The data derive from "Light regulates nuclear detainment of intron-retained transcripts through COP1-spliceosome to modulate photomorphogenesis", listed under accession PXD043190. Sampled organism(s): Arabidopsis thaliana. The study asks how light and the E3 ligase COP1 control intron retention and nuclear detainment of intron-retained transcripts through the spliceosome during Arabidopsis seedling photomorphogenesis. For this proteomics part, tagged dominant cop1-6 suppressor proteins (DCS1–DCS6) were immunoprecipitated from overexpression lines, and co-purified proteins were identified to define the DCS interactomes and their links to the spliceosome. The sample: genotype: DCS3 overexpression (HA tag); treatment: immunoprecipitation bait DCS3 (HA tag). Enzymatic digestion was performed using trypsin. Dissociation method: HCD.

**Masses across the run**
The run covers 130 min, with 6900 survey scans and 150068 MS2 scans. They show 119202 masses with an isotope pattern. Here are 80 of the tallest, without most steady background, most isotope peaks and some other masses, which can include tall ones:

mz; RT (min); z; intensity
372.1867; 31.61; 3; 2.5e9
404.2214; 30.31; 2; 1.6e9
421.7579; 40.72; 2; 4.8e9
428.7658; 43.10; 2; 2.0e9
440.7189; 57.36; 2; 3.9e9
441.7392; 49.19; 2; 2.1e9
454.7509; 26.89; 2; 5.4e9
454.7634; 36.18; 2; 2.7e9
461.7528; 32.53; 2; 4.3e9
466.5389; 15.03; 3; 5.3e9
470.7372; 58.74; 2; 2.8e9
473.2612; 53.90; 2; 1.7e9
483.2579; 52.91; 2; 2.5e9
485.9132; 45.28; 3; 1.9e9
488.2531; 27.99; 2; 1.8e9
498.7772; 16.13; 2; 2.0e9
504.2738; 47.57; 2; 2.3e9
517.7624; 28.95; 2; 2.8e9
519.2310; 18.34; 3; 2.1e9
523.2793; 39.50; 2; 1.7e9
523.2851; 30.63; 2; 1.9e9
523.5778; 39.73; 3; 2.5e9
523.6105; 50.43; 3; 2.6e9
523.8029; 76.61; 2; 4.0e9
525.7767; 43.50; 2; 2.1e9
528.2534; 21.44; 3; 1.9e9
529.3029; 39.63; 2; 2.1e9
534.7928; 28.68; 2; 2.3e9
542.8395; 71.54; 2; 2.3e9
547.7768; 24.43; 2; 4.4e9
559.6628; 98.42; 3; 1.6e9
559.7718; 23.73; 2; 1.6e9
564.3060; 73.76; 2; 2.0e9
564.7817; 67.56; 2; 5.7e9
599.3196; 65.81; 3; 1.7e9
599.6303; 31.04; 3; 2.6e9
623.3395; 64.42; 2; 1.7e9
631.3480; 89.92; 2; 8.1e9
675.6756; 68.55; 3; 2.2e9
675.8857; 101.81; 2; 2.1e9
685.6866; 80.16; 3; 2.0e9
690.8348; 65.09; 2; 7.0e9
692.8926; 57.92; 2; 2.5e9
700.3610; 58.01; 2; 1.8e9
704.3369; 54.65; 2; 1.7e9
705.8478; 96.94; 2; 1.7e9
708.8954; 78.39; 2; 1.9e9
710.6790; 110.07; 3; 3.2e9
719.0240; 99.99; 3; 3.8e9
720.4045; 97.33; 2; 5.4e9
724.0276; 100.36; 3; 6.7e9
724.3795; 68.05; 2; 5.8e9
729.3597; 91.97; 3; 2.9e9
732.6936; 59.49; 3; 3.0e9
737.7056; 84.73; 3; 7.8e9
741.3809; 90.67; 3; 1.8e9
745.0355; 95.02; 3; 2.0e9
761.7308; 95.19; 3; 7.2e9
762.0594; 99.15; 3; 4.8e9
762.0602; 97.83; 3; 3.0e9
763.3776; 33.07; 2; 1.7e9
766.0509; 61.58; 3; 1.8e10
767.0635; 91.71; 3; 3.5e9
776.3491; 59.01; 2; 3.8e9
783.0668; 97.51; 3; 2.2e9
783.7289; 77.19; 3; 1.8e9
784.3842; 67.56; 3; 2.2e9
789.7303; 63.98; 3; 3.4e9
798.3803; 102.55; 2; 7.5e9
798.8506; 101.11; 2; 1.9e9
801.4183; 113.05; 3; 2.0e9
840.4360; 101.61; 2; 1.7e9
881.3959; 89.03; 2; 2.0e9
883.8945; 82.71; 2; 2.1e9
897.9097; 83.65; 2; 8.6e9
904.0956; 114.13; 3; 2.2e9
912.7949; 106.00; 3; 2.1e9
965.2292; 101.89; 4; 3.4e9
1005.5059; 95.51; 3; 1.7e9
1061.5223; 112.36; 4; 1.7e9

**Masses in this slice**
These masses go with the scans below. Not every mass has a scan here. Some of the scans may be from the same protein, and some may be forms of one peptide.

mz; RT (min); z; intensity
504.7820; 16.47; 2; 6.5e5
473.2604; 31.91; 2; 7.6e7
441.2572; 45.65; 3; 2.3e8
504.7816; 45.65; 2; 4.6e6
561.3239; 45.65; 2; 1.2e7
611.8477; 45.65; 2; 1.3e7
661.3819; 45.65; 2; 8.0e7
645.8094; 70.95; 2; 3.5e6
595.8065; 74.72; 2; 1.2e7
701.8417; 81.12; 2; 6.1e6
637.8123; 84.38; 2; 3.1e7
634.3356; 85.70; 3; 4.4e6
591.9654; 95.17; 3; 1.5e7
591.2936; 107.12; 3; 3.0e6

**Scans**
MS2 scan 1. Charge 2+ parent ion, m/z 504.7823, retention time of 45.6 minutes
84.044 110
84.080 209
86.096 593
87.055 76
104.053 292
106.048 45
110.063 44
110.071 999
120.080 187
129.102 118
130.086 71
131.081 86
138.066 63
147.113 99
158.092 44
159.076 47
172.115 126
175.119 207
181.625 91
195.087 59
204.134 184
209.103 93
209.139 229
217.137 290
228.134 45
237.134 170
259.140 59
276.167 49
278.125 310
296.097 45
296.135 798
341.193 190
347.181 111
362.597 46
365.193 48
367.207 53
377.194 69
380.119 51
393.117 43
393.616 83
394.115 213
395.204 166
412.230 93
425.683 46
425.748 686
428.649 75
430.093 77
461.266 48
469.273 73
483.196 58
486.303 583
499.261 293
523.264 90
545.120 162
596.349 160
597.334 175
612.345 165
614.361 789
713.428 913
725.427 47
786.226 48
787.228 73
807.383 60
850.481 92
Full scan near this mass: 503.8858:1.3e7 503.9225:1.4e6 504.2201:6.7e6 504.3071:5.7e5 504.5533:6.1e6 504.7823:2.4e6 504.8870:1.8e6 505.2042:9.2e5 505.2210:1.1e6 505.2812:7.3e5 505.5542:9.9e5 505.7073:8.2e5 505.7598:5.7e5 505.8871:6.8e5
Annotation:
y1 +R 175.119
y2 +T 276.167
y4 +PI 486.303
y5 +Q 614.361
y6 +V 713.428
y7 +H 850.481
y7++ 425.748
y8++ +A 461.266
b2 +SA 159.076
b3 +H 296.135
b4 +V 395.204
b5 +Q 523.264
y1-NH3 158.092
y2-NH3 259.140
y4-NH3 469.273
y5-H2O 596.349
y5-NH3 597.334
b3-H2O 278.125
b4-H2O 377.194
a2 131.081
a4 367.207
internal AH 209.103
internal HV-CO 209.139
internal VQ 228.134
internal HV 237.134
internal HVQ 365.193
imm(Q-NH3) 84.044
imm(L/I) 86.096
imm(H) 110.071
Proposed peptide: SAHVQPITR (prob. 0.99)
Source protein: DExH-box ATP-dependent RNA helicase DExH12 (BRR2A, Q9SYP1)

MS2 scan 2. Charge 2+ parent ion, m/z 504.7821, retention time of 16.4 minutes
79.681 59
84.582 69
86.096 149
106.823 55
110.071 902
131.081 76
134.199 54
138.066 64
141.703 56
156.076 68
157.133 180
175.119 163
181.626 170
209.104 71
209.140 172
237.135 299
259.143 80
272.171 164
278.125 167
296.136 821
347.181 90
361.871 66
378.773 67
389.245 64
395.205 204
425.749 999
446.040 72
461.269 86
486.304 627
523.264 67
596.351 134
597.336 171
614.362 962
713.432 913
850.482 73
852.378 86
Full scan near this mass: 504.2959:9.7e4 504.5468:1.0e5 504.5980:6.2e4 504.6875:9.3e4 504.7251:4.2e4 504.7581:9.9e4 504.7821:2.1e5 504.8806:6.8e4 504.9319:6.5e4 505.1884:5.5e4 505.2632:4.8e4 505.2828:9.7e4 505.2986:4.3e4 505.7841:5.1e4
The same precursor as scan 1, but 29 min earlier. Recurring here: scan 1's b4, b5, y1, y4, y5, y6, y7++ and y8++.
Annotation:
y1 +R 175.119
y4 +PIT 486.304
y5 +Q 614.362
y6 +V 713.432
y7++ +H 425.749
y8++ +A 461.269
b3 +SAH 296.136
b4 +V 395.205
b5 +Q 523.264
y2-NH3 259.143
y5-H2O 596.351
y5-NH3 597.336
b3-H2O 278.125
a2 131.081
internal AH 209.104
internal HV-CO 209.140
internal HV 237.135
imm(L/I) 86.096
imm(H) 110.071
Proposed peptide: SAHVQPITR (prob. 0.99)
Source protein: DExH-box ATP-dependent RNA helicase DExH12 (BRR2A, Q9SYP1)

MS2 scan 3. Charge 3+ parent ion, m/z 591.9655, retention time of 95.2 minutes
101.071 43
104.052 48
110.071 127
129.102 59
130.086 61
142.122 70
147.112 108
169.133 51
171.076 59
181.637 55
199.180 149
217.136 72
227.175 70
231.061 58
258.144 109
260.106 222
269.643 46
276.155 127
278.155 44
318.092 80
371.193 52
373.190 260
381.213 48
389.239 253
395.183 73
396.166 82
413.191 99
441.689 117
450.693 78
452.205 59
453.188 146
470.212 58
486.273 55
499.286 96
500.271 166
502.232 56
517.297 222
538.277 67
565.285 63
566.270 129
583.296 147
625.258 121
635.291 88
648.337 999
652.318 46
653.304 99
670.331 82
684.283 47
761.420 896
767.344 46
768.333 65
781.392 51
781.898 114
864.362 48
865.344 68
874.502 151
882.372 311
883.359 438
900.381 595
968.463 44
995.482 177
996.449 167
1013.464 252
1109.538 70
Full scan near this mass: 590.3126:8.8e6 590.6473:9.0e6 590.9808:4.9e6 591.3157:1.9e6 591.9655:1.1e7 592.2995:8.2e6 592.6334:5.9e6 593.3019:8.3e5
Annotation:
y1 +K 147.112
y2 +E 276.155
y3 +L 389.239
y4 +Q 517.297
y5 +M 648.337
y6 +L 761.420
y6++ 381.213
y7 +I 874.502
b3 +QFH 413.191
b4 +G 470.212
b5 +L 583.296
b6 +S 670.331
b8 +N[+0.9840]D 900.381
b8++ 450.693
b9 +I 1013.464
y1-H2O 129.102
y1-NH3 130.086
y2-H2O 258.144
y4-H2O 499.286
y4-NH3 500.271
b3-H2O 395.183
b3-NH3 396.166
b4-H2O 452.205
b4-NH3 453.188
b5-H2O 565.285
b5-NH3 566.270
b6-H2O 652.318
b6-NH3 653.304
b7-H2O 767.344
b7-NH3 768.333
b8-H2O 882.372
b8-NH3 883.359
b8-H2O++ 441.689
a1 101.071
internal IL-CO 199.180
internal IL 227.175
internal N[+0.9840]D 231.061
internal MQ 260.106
internal SN[+0.9840]D 318.092
internal QLE 371.193
internal LMQ 373.190
internal ILMQ 486.273
internal MQLE 502.232
imm(M) 104.052
imm(H) 110.071
Proposed peptide: QFHGLSN[+0.9840]DILMQLEK (prob. 0.98)
Source protein: DExH-box ATP-dependent RNA helicase DExH12 (BRR2A, Q9SYP1)

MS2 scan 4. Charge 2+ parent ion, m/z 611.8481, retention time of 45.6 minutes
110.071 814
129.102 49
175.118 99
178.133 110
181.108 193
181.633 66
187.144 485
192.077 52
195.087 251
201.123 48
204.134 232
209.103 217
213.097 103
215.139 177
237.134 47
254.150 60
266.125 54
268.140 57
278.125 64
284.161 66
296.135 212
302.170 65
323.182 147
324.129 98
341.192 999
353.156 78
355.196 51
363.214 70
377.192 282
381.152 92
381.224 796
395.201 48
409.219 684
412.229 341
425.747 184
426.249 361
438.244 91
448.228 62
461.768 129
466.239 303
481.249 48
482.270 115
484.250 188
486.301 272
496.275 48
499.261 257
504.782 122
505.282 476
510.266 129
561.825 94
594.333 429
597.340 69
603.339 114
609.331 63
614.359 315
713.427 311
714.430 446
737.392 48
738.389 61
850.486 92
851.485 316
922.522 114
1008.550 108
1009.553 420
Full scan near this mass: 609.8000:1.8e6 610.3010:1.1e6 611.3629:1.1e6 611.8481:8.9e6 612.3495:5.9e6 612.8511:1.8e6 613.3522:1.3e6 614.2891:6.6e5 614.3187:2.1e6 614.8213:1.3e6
Relative to scan 1, this peptide measures about 214.13 Da heavier. The two peak together, so the shorter may have broken off the longer in the ion source. Recurring here: that scan's y1, y4, y5, y6, y7 and y7++. Shifted by that mass: scan 1's b3 to 510.266 (b5 here), b4 to 609.331 (b6 here), b5 to 737.392 (b7 here).
Annotation:
y1 +R 175.118
y4 +PIT 486.301
y5 +Q 614.359
y6 +V 713.427
y7 +H 850.486
y7++ 425.747
y9 +SA 1008.550
y9++ 504.782
b2 +TL 215.139
b3 +S 302.170
b5 +AH 510.266
b6 +V 609.331
b7 +Q 737.392
y5-NH3 597.340
b3-H2O 284.161
b4-H2O 355.196
a2 187.144
a5 482.270
prec-NH3++ 603.339
internal SAH-H2O 278.125
internal SAH 296.135
internal SAHV 395.201
internal LSAH 409.219
imm(H) 110.071
Proposed peptide: TLSAHVQPITR (prob. 0.99)
Source protein: DExH-box ATP-dependent RNA helicase DExH12 (BRR2A, Q9SYP1)

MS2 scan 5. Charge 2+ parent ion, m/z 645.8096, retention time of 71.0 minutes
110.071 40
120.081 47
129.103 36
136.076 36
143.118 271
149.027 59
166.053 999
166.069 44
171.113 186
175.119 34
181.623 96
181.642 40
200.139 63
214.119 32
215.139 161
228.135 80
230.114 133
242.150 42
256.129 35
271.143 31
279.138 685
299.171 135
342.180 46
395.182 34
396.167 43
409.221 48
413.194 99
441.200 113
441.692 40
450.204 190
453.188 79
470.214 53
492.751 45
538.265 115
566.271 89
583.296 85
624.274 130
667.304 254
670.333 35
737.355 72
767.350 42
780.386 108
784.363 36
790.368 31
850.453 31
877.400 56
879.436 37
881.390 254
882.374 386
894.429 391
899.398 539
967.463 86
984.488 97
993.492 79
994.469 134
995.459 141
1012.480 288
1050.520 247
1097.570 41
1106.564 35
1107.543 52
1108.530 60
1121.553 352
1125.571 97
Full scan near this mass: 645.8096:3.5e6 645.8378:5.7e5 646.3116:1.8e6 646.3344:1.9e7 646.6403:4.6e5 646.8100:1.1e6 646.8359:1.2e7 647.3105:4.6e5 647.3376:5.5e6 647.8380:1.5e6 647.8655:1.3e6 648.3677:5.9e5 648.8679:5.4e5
Relative to scan 3, this peptide measures about 483.27 Da lighter. The peaks in common include that scan's b3, b4, b5 and b6.
Annotation:
y1 +M[+15.9949] 166.053
y2 +L 279.138
b3 +QFH 413.194
b4 +G 470.214
b5 +L 583.296
b6 +S 670.333
b7 +N 784.363
b8 +D 899.398
b8++ 450.204
b9 +I 1012.480
b10 +L 1125.571
y2-CH4SO 215.139
b3-H2O 395.182
b3-NH3 396.167
b4-NH3 453.188
b5-NH3 566.271
b7-NH3 767.350
b8-H2O 881.390
b8-NH3 882.374
b8-H2O++ 441.200
b8-NH3++ 441.692
b9-H2O 994.469
b9-NH3 995.459
b10-H2O 1107.543
b10-NH3 1108.530
a9 984.488
a10 1097.570
internal GL-CO 143.118
internal GL 171.113
imm(H) 110.071
imm(F) 120.081
Proposed peptide: QFHGLSNDILM[+15.9949] (prob. 0.99)
Source protein: DExH-box ATP-dependent RNA helicase DExH12 (BRR2A, Q9SYP1)

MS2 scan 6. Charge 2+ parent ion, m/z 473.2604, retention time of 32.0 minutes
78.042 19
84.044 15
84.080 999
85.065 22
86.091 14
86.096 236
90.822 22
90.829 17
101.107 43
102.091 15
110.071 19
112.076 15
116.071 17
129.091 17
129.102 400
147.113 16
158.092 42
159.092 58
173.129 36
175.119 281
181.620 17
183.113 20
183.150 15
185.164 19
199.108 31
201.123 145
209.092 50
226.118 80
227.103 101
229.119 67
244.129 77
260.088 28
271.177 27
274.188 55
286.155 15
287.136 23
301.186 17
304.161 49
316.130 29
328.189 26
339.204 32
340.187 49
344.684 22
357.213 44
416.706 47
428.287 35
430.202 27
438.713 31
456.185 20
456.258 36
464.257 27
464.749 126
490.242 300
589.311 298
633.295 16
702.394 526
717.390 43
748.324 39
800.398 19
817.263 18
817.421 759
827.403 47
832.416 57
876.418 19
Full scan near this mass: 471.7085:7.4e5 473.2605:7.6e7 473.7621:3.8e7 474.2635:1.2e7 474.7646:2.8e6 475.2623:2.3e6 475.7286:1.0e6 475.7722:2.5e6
Annotation:
y1 +R 175.119
y2 +E 304.161
y3 +W 490.242
y4 +V 589.311
y5 +L 702.394
y6 +D 817.421
b2 +KD 244.129
b3 +L 357.213
y1-NH3 158.092
y2-NH3 287.136
y6-NH3 800.398
b2-H2O 226.118
b2-NH3 227.103
b3-H2O 339.204
b3-NH3 340.187
a1 101.107
prec-H2O++ 464.257
prec-NH3++ 464.749
internal DL-CO 201.123
internal DL 229.119
internal VW 286.155
internal WE 316.130
internal DLV 328.189
imm(E-H2O) 84.044
imm(K-NH3) 84.080
imm(L/I) 86.096
imm(W) 159.092
Proposed peptide: KDLVWER (prob. 0.99)
Source protein: DExH-box ATP-dependent RNA helicase DExH12 (BRR2A, Q9SYP1)

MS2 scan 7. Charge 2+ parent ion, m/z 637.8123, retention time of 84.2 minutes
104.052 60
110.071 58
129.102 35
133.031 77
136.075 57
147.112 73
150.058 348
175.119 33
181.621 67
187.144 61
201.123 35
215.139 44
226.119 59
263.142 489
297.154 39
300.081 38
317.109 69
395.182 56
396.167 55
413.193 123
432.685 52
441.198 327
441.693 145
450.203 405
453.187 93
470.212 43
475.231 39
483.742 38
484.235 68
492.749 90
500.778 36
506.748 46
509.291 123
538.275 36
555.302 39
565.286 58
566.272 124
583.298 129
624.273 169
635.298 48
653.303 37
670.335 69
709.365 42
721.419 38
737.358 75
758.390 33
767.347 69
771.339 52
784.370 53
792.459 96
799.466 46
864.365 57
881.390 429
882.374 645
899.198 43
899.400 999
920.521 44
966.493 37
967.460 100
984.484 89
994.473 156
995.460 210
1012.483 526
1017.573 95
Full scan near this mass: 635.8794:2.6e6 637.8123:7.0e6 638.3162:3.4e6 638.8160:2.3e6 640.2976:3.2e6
Against scan 5, this peptide measures about 15.99 Da lighter. Recurring here: that scan's b3, b4, b5, b6, b7, b8, b8++ and b9. Shifted by that mass: scan 5's y1 to 150.058, y2 to 263.142.
Annotation:
y1 +M 150.058
y2 +L 263.142
b3 +QFH 413.193
b4 +G 470.212
b5 +L 583.298
b6 +S 670.335
b7 +N 784.370
b8 +D 899.400
b8++ 450.203
b9 +I 1012.483
b9++ 506.748
b3-H2O 395.182
b3-NH3 396.167
b4-NH3 453.187
b5-H2O 565.286
b5-NH3 566.272
b6-NH3 653.303
b7-NH3 767.347
b8-H2O 881.390
b8-NH3 882.374
b8-H2O++ 441.198
b8-NH3++ 441.693
b9-H2O 994.473
b9-NH3 995.460
a5 555.302
a9 984.484
internal LS 201.123
internal SND 317.109
imm(M) 104.052
imm(H) 110.071
Proposed peptide: QFHGLSNDILM (prob. 0.99)
Source protein: DExH-box ATP-dependent RNA helicase DExH12 (BRR2A, Q9SYP1)

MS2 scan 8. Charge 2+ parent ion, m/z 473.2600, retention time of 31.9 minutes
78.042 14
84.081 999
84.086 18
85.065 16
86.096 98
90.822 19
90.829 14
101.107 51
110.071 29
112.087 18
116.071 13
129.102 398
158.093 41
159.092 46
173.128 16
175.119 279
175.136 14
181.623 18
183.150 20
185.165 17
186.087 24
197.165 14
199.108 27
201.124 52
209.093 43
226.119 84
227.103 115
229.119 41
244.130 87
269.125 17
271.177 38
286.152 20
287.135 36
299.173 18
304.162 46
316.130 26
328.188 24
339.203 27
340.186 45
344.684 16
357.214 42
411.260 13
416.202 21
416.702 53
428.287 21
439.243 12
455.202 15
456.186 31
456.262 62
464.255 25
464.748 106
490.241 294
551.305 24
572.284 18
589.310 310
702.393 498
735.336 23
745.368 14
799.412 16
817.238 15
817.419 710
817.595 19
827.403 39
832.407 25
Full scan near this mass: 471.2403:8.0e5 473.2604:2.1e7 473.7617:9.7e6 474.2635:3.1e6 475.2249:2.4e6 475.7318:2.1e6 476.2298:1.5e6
The same precursor as scan 6 and at about the same time. The peaks in common include that scan's b2, b3, y1, y2, y3, y4, y5 and y6.
Annotation:
y1 +R 175.119
y2 +E 304.162
y3 +W 490.241
y4 +V 589.310
y5 +L 702.393
y6 +D 817.419
b2 +KD 244.130
b3 +L 357.214
y1-NH3 158.093
y2-H2O 286.152
y2-NH3 287.135
y4-NH3 572.284
y6-H2O 799.412
b2-H2O 226.119
b2-NH3 227.103
b3-H2O 339.203
b3-NH3 340.186
a1 101.107
prec-H2O++ 464.255
prec-NH3++ 464.748
internal DL-CO 201.124
internal DL 229.119
internal WE 316.130
internal DLV 328.188
imm(K-NH3) 84.081
imm(L/I) 86.096
imm(R-NH3) 112.087
imm(W) 159.092
Proposed peptide: KDLVWER (prob. 0.99)
Source protein: DExH-box ATP-dependent RNA helicase DExH12 (BRR2A, Q9SYP1)

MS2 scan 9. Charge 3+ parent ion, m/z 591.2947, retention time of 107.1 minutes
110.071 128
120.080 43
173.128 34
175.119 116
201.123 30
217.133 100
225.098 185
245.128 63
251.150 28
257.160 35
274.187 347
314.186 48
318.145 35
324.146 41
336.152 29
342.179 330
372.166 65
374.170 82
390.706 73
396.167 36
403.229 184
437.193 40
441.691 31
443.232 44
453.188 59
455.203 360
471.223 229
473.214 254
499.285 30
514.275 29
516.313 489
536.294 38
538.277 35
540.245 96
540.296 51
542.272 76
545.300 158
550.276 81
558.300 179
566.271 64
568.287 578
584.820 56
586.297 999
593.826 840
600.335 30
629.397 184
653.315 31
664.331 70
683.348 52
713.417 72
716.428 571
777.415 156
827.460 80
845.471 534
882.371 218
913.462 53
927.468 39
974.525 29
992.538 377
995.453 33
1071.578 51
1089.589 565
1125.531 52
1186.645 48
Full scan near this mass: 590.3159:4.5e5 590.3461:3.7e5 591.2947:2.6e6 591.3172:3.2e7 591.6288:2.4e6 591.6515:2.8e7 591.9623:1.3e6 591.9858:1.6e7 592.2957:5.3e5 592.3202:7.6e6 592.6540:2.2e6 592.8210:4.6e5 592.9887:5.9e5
Annotation:
y5 664.331
y6 +L 777.415
b3 +[-17.0265]-QFH 396.167
b4 +G 453.188
b5 +L 566.271
b8 +SND 882.371
b8++ 441.691
b9 +I 995.453
y4-H2O 499.285
y5-CH4SO 600.335
y6-CH4SO 713.417
a5 538.277
imm(H) 110.071
imm(F) 120.080
Proposed peptide: [-17.0265]-QFHGLSNDILM[+15.9949]QLEK (prob. 0.90)
Source protein: DExH-box ATP-dependent RNA helicase DExH12 (BRR2A, Q9SYP1)
Further peaks fit a co-eluting peptide: HSFTIPPFESLIEVR, 3+, precursor 591.32. Ions: y1 175.119, b2 225.098, y2 274.187, b3 372.166, y3 403.229, b4 473.214, y4 516.313, b5 586.297, y5 629.397, b6 683.348, y6 716.428, y7 845.471, b8 927.468, y8 992.538, y9 1089.589, y10 1186.645

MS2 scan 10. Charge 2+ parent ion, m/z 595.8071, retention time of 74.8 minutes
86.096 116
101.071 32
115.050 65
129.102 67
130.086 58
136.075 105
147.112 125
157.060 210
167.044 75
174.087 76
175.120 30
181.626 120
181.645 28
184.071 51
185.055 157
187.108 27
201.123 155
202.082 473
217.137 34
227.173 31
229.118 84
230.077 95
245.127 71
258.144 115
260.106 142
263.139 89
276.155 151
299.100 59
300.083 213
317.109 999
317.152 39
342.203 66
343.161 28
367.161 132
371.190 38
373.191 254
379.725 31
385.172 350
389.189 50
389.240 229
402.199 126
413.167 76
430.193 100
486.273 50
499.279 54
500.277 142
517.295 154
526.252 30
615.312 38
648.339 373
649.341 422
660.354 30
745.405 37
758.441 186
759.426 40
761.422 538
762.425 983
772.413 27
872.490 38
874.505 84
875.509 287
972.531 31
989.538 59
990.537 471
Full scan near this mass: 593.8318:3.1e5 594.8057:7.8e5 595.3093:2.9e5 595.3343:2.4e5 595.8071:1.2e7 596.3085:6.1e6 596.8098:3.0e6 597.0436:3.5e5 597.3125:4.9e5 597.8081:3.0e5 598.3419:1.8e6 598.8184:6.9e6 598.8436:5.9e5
Against scan 3, the neutral mass is about 583.28 Da lighter. Recurring here: that scan's y1, y2, y3, y4, y5, y6 and y7. Moved by the same mass: that scan's b8 to 317.109 (b3 here), b9 to 430.193 (b4 here).
Annotation:
y1 +K 147.112
y2 +E 276.155
y3 +L 389.240
y4 +Q 517.295
y5 +M 648.339
y6 +L 761.422
y7 +I 874.505
y8 +D 989.538
b2 +SN 202.082
b3 +D 317.109
b4 +I 430.193
y1-H2O 129.102
y1-NH3 130.086
y2-H2O 258.144
b2-H2O 184.071
b2-NH3 185.055
b3-H2O 299.100
b3-NH3 300.083
b4-NH3 413.167
b5-NH3 526.252
a2 174.087
a4 402.199
internal DI-CO 201.123
internal IL 227.173
internal DI 229.118
internal ND 230.077
internal MQ 260.106
internal DIL 342.203
internal NDI 343.161
internal QLE 371.190
internal LMQ 373.191
internal ILMQ 486.273
imm(L/I) 86.096
imm(Q) 101.071
Proposed peptide: SNDILMQLEK (prob. 0.99)
Source protein: DExH-box ATP-dependent RNA helicase DExH12 (BRR2A, Q9SYP1)

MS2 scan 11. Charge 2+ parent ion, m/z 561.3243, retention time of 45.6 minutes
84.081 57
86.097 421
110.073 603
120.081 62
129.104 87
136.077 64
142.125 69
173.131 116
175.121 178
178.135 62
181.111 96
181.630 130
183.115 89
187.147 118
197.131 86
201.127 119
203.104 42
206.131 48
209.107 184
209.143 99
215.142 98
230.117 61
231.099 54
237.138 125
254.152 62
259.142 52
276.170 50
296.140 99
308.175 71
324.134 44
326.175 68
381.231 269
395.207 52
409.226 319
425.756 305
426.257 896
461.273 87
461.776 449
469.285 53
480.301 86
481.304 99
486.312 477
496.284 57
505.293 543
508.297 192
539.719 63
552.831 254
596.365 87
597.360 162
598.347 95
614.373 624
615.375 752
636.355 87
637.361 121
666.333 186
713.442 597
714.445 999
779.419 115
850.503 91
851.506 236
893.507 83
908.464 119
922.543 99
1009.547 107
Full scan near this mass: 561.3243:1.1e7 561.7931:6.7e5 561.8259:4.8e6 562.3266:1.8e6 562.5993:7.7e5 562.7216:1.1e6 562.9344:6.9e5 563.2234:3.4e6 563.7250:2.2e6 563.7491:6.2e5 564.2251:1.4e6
Compared with scan 4, the neutral mass is about 101.05 Da lighter. The two peak together, so the shorter may have broken off the longer in the ion source. The peaks in common include scan 4's y1, y4, y5, y6, y7 and y7++. Shifted by that mass: scan 4's b3 to 201.127 (b2 here), b5 to 409.226 (b4 here), b7 to 636.355 (b6 here).
Annotation:
y1 +R 175.121
y2 +T 276.170
y4 +PI 486.312
y5 +Q 614.373
y6 +V 713.442
y7 +H 850.503
y7++ 425.756
y8++ +A 461.273
b2 +LS 201.127
b4 +AH 409.226
b5 +V 508.297
b6 +Q 636.355
y2-NH3 259.142
y4-NH3 469.285
y5-H2O 596.365
b2-H2O 183.115
b3-H2O 254.152
a2 173.131
a4 381.231
a5 480.301
internal SAH 296.140
internal AHV 308.175
internal SAHV 395.207
imm(L/I) 86.097
imm(H) 110.073
Proposed peptide: LSAHVQPITR (prob. 0.99)
Source protein: DExH-box ATP-dependent RNA helicase DExH12 (BRR2A, Q9SYP1)

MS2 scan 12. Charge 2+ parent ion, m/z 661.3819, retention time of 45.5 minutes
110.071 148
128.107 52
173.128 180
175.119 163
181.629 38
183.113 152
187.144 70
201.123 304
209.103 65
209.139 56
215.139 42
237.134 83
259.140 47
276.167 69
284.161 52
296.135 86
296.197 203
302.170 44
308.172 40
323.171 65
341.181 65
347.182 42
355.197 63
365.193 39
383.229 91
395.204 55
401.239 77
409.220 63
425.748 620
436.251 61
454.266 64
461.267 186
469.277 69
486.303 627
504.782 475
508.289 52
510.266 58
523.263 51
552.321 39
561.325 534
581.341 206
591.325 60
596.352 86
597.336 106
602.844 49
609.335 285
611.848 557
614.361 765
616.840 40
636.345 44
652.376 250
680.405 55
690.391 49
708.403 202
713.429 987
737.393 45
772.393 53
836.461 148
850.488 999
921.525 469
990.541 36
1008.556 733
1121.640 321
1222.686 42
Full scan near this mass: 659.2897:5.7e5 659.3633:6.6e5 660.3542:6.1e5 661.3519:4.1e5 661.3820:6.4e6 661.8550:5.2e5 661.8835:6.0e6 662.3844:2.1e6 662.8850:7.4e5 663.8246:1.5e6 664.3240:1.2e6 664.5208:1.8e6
Against scan 4, this peptide measures about 99.07 Da heavier. The two peak together, so the shorter may have broken off the longer in the ion source. Shared peaks include that scan's y1, y4, y5, y6, y7, y7++, y9 and y9++. Shifted by that mass: that scan's b3 to 401.239 (b4 here), b5 to 609.335 (b6 here), b6 to 708.403 (b7 here), b7 to 836.461 (b8 here).
Annotation:
y1 +R 175.119
y2 +T 276.167
y4 +PI 486.303
y5 +Q 614.361
y6 +V 713.429
y7 +H 850.488
y7++ 425.748
y8 +A 921.525
y8++ 461.267
y9 +S 1008.556
y9++ 504.782
y10 +L 1121.640
y10++ 561.325
y11 +T 1222.686
y11++ 611.848
b2 +VT 201.123
b4 +LS 401.239
b6 +AH 609.335
b7 +V 708.403
b8 +Q 836.461
y2-NH3 259.140
y4-NH3 469.277
y5-H2O 596.352
y5-NH3 597.336
y9-H2O 990.541
y10-H2O++ 552.321
y11-H2O++ 602.844
b2-H2O 183.113
b3-H2O 296.197
b4-H2O 383.229
b5-H2O 454.266
b6-H2O 591.325
b7-H2O 690.391
a2 173.128
a6 581.341
a7 680.405
prec-H2O++ 652.376
internal TL-CO 187.144
internal AH 209.103
internal HV-CO 209.139
internal TL 215.139
internal HV 237.134
internal TLS-H2O 284.161
internal SAH 296.135
internal TLS 302.170
internal AHV 308.172
internal HVQ 365.193
internal SAHV 395.204
internal LSAH 409.220
imm(H) 110.071
Proposed peptide: VTLSAHVQPITR (prob. 0.99)
Source protein: DExH-box ATP-dependent RNA helicase DExH12 (BRR2A, Q9SYP1)

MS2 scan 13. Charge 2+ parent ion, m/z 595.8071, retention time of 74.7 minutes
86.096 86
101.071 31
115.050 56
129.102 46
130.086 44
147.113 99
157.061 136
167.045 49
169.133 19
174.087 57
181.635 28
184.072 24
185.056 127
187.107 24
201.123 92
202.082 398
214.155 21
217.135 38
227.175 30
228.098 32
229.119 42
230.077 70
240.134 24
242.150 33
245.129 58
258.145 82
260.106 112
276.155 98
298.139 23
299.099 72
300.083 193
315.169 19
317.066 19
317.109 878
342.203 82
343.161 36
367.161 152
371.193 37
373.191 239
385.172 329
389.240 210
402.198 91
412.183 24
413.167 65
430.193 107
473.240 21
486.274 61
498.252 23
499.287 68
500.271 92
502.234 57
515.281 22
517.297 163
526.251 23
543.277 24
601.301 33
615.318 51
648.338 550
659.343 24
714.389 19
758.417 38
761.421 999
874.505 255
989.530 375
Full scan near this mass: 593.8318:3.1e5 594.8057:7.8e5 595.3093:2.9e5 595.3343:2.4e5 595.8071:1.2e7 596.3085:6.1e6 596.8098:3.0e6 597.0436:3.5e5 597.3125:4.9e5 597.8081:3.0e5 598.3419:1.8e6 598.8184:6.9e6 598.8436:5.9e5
The same precursor as scan 10 and at about the same time. Recurring here: that scan's y1, y2, y3, y4, y5, y6, y7 and y8.
Annotation:
y1 +K 147.113
y2 +E 276.155
y3 +L 389.240
y4 +Q 517.297
y5 +M 648.338
y6 +L 761.421
y7 +I 874.505
y8 +D 989.530
b2 +SN 202.082
b3 +D 317.109
b4 +I 430.193
b5 +L 543.277
y1-H2O 129.102
y1-NH3 130.086
y2-H2O 258.145
y4-H2O 499.287
y4-NH3 500.271
b2-H2O 184.072
b2-NH3 185.056
b3-H2O 299.099
b3-NH3 300.083
b4-H2O 412.183
b4-NH3 413.167
b5-NH3 526.251
a2 174.087
a4 402.198
a5 515.281
internal DI-CO 201.123
internal QL-CO 214.155
internal IL 227.175
internal DI 229.119
internal ND 230.077
internal QL 242.150
internal MQ 260.106
internal DIL 342.203
internal NDI 343.161
internal QLE 371.193
internal LMQ 373.191
internal DILM 473.240
internal ILMQ 486.274
internal MQLE 502.234
imm(L/I) 86.096
imm(Q) 101.071
Proposed peptide: SNDILMQLEK (prob. 0.99)
Source protein: DExH-box ATP-dependent RNA helicase DExH12 (BRR2A, Q9SYP1)

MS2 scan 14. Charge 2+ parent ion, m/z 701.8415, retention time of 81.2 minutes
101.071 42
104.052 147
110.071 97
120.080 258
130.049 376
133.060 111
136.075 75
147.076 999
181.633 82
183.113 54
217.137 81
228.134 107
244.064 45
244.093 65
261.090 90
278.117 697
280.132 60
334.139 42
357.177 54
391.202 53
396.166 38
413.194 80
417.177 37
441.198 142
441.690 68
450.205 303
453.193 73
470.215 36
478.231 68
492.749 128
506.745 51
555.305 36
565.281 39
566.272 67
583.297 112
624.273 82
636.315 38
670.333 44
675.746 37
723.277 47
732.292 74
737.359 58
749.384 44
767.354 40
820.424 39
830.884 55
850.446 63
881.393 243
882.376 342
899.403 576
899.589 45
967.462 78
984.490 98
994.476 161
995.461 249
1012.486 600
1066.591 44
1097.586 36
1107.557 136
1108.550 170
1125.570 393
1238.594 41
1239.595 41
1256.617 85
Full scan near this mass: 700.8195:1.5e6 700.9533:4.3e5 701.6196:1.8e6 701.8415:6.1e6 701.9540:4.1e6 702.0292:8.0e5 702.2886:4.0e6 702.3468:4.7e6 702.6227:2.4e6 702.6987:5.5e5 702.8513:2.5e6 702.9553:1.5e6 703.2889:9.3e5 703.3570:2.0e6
Compared with scan 7, the neutral mass is about 128.06 Da heavier. Shared peaks include that scan's b3, b4, b5, b6, b8, b8++, b9 and b9++. Moved by the same mass: that scan's y1 to 278.117 (y2 here), y2 to 391.202 (y3 here).
Annotation:
y1 +Q 147.076
y2 +M 278.117
y3 +L 391.202
b3 +QFH 413.194
b4 +G 470.215
b5 +L 583.297
b6 +S 670.333
b8 +ND 899.403
b8++ 450.205
b9 +I 1012.486
b9++ 506.745
b10 +L 1125.570
b11 +M 1256.617
y1-NH3 130.049
y2-NH3 261.090
b3-NH3 396.166
b4-NH3 453.193
b5-NH3 566.272
b7-NH3 767.354
b8-H2O 881.393
b8-NH3 882.376
b8-H2O++ 441.198
b8-NH3++ 441.690
b9-H2O 994.476
b9-NH3 995.461
b10-H2O 1107.557
b10-NH3 1108.550
b11-H2O 1238.594
b11-NH3 1239.595
a1 101.071
a5 555.305
a9 984.490
imm(M) 104.052
imm(H) 110.071
imm(F) 120.080
Proposed peptide: QFHGLSNDILMQ (prob. 0.99)
Source protein: DExH-box ATP-dependent RNA helicase DExH12 (BRR2A, Q9SYP1)

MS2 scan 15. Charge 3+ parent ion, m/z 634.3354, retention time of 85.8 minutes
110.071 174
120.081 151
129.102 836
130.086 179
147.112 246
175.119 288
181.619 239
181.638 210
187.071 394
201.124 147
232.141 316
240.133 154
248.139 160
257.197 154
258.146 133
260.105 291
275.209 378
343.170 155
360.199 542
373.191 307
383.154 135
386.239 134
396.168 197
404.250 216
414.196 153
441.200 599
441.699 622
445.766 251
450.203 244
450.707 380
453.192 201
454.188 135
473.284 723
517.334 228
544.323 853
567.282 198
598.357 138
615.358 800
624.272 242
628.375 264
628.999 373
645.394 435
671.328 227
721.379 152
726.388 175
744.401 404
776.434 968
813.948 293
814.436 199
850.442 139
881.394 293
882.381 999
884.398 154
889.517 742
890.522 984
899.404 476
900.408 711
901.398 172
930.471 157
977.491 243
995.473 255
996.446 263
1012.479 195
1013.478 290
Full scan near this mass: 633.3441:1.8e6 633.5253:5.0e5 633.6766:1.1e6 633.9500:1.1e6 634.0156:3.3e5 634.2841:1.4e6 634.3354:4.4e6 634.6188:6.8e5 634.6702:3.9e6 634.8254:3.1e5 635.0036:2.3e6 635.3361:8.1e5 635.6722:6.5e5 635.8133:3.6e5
Relative to scan 14, this peptide measures about 498.32 Da heavier. Shared peaks include that scan's b8, b8++ and b9. Moved by the same mass: scan 14's y1 to 645.394 (y5 here), y2 to 776.434 (y6 here), y3 to 889.517 (y7 here).
Annotation:
y1 +K 147.112
y2 +K 275.209
y3 +E 404.250
y4 +L 517.334
y5 +Q 645.394
y6 +M 776.434
y7 +L 889.517
b8 899.404
b8++ 450.203
b9 +I 1012.479
y1-H2O 129.102
y1-NH3 130.086
y2-H2O 257.197
y3-H2O 386.239
b3-NH3 396.168
b4-NH3 453.192
b8-H2O 881.394
b8-NH3 882.381
b8-H2O++ 441.200
a2 248.139
internal GLS-H2O 240.133
internal GLS 258.146
internal LMQ 373.191
imm(H) 110.071
imm(F) 120.081
b8-H2O++ isotope 441.699
Proposed peptide: QFHGLSNDILMQLEKK (prob. 0.99)
Source protein: DExH-box ATP-dependent RNA helicase DExH12 (BRR2A, Q9SYP1)

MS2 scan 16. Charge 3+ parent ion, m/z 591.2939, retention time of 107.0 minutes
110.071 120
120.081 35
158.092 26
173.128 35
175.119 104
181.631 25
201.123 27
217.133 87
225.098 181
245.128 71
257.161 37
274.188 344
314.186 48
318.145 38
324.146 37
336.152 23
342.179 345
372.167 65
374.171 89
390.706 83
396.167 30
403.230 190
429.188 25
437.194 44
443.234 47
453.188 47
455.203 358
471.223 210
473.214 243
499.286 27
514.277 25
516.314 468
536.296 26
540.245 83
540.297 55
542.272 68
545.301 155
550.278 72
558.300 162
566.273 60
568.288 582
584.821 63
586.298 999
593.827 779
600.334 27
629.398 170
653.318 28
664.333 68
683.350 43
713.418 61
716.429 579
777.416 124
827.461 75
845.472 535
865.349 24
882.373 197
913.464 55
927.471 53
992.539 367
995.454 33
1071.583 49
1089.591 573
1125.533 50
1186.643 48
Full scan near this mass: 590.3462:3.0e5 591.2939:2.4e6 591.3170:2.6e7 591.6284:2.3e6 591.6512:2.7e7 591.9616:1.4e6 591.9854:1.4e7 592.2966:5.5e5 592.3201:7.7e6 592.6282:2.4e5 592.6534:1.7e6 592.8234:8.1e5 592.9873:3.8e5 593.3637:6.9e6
The same precursor as scan 9 and at about the same time. Shared peaks include scan 9's b3, b4, b5, b8, b9, y5 and y6.
Annotation:
y5 664.333
y6 +L 777.416
b3 +[-17.0265]-QFH 396.167
b4 +G 453.188
b5 +L 566.273
b8 +SND 882.373
b9 +I 995.454
y4-H2O 499.286
y5-CH4SO 600.334
y6-CH4SO 713.418
b8-NH3 865.349
imm(H) 110.071
imm(F) 120.081
Proposed peptide: [-17.0265]-QFHGLSNDILM[+15.9949]QLEK (prob. 0.90)
Source protein: DExH-box ATP-dependent RNA helicase DExH12 (BRR2A, Q9SYP1)
Further peaks fit a co-eluting peptide: HSFTIPPFESLIEVR, 3+, precursor 591.32. Ions: y1 175.119, b2 225.098, y2 274.188, b3 372.167, y3 403.230, b4 473.214, y4 516.314, b5 586.298, y5 629.398, b6 683.350, y6 716.429, y7 845.472, b8 927.471, y8 992.539, y9 1089.591, y10 1186.643

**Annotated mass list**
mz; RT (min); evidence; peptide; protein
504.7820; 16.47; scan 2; SAHVQPITR; BRR2A
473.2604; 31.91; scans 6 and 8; KDLVWER; BRR2A
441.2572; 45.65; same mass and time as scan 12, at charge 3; VTLSAHVQPITR; BRR2A
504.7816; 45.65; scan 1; SAHVQPITR; BRR2A
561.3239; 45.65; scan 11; LSAHVQPITR; BRR2A
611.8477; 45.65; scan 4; TLSAHVQPITR; BRR2A
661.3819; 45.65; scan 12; VTLSAHVQPITR; BRR2A
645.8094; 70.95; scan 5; QFHGLSNDILM[+15.9949]; BRR2A
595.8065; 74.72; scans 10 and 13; SNDILMQLEK; BRR2A
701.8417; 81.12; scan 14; QFHGLSNDILMQ; BRR2A
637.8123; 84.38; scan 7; QFHGLSNDILM; BRR2A
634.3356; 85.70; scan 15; QFHGLSNDILMQLEKK; BRR2A
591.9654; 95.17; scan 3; QFHGLSN[+0.9840]DILMQLEK; BRR2A
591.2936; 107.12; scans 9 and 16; [-17.0265]-QFHGLSNDILM[+15.9949]QLEK; BRR2A

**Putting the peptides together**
- Scans 1, 2, 3, 4, 5, 6, 7, 8, 9, 10, 11, 12, 13, 14, 15 and 16: 10 peptides of DExH-box ATP-dependent RNA helicase DExH12 (BRR2A, Q9SYP1). These scans cover residues 1155-1176 and 1208-1219 of its 2171 residues.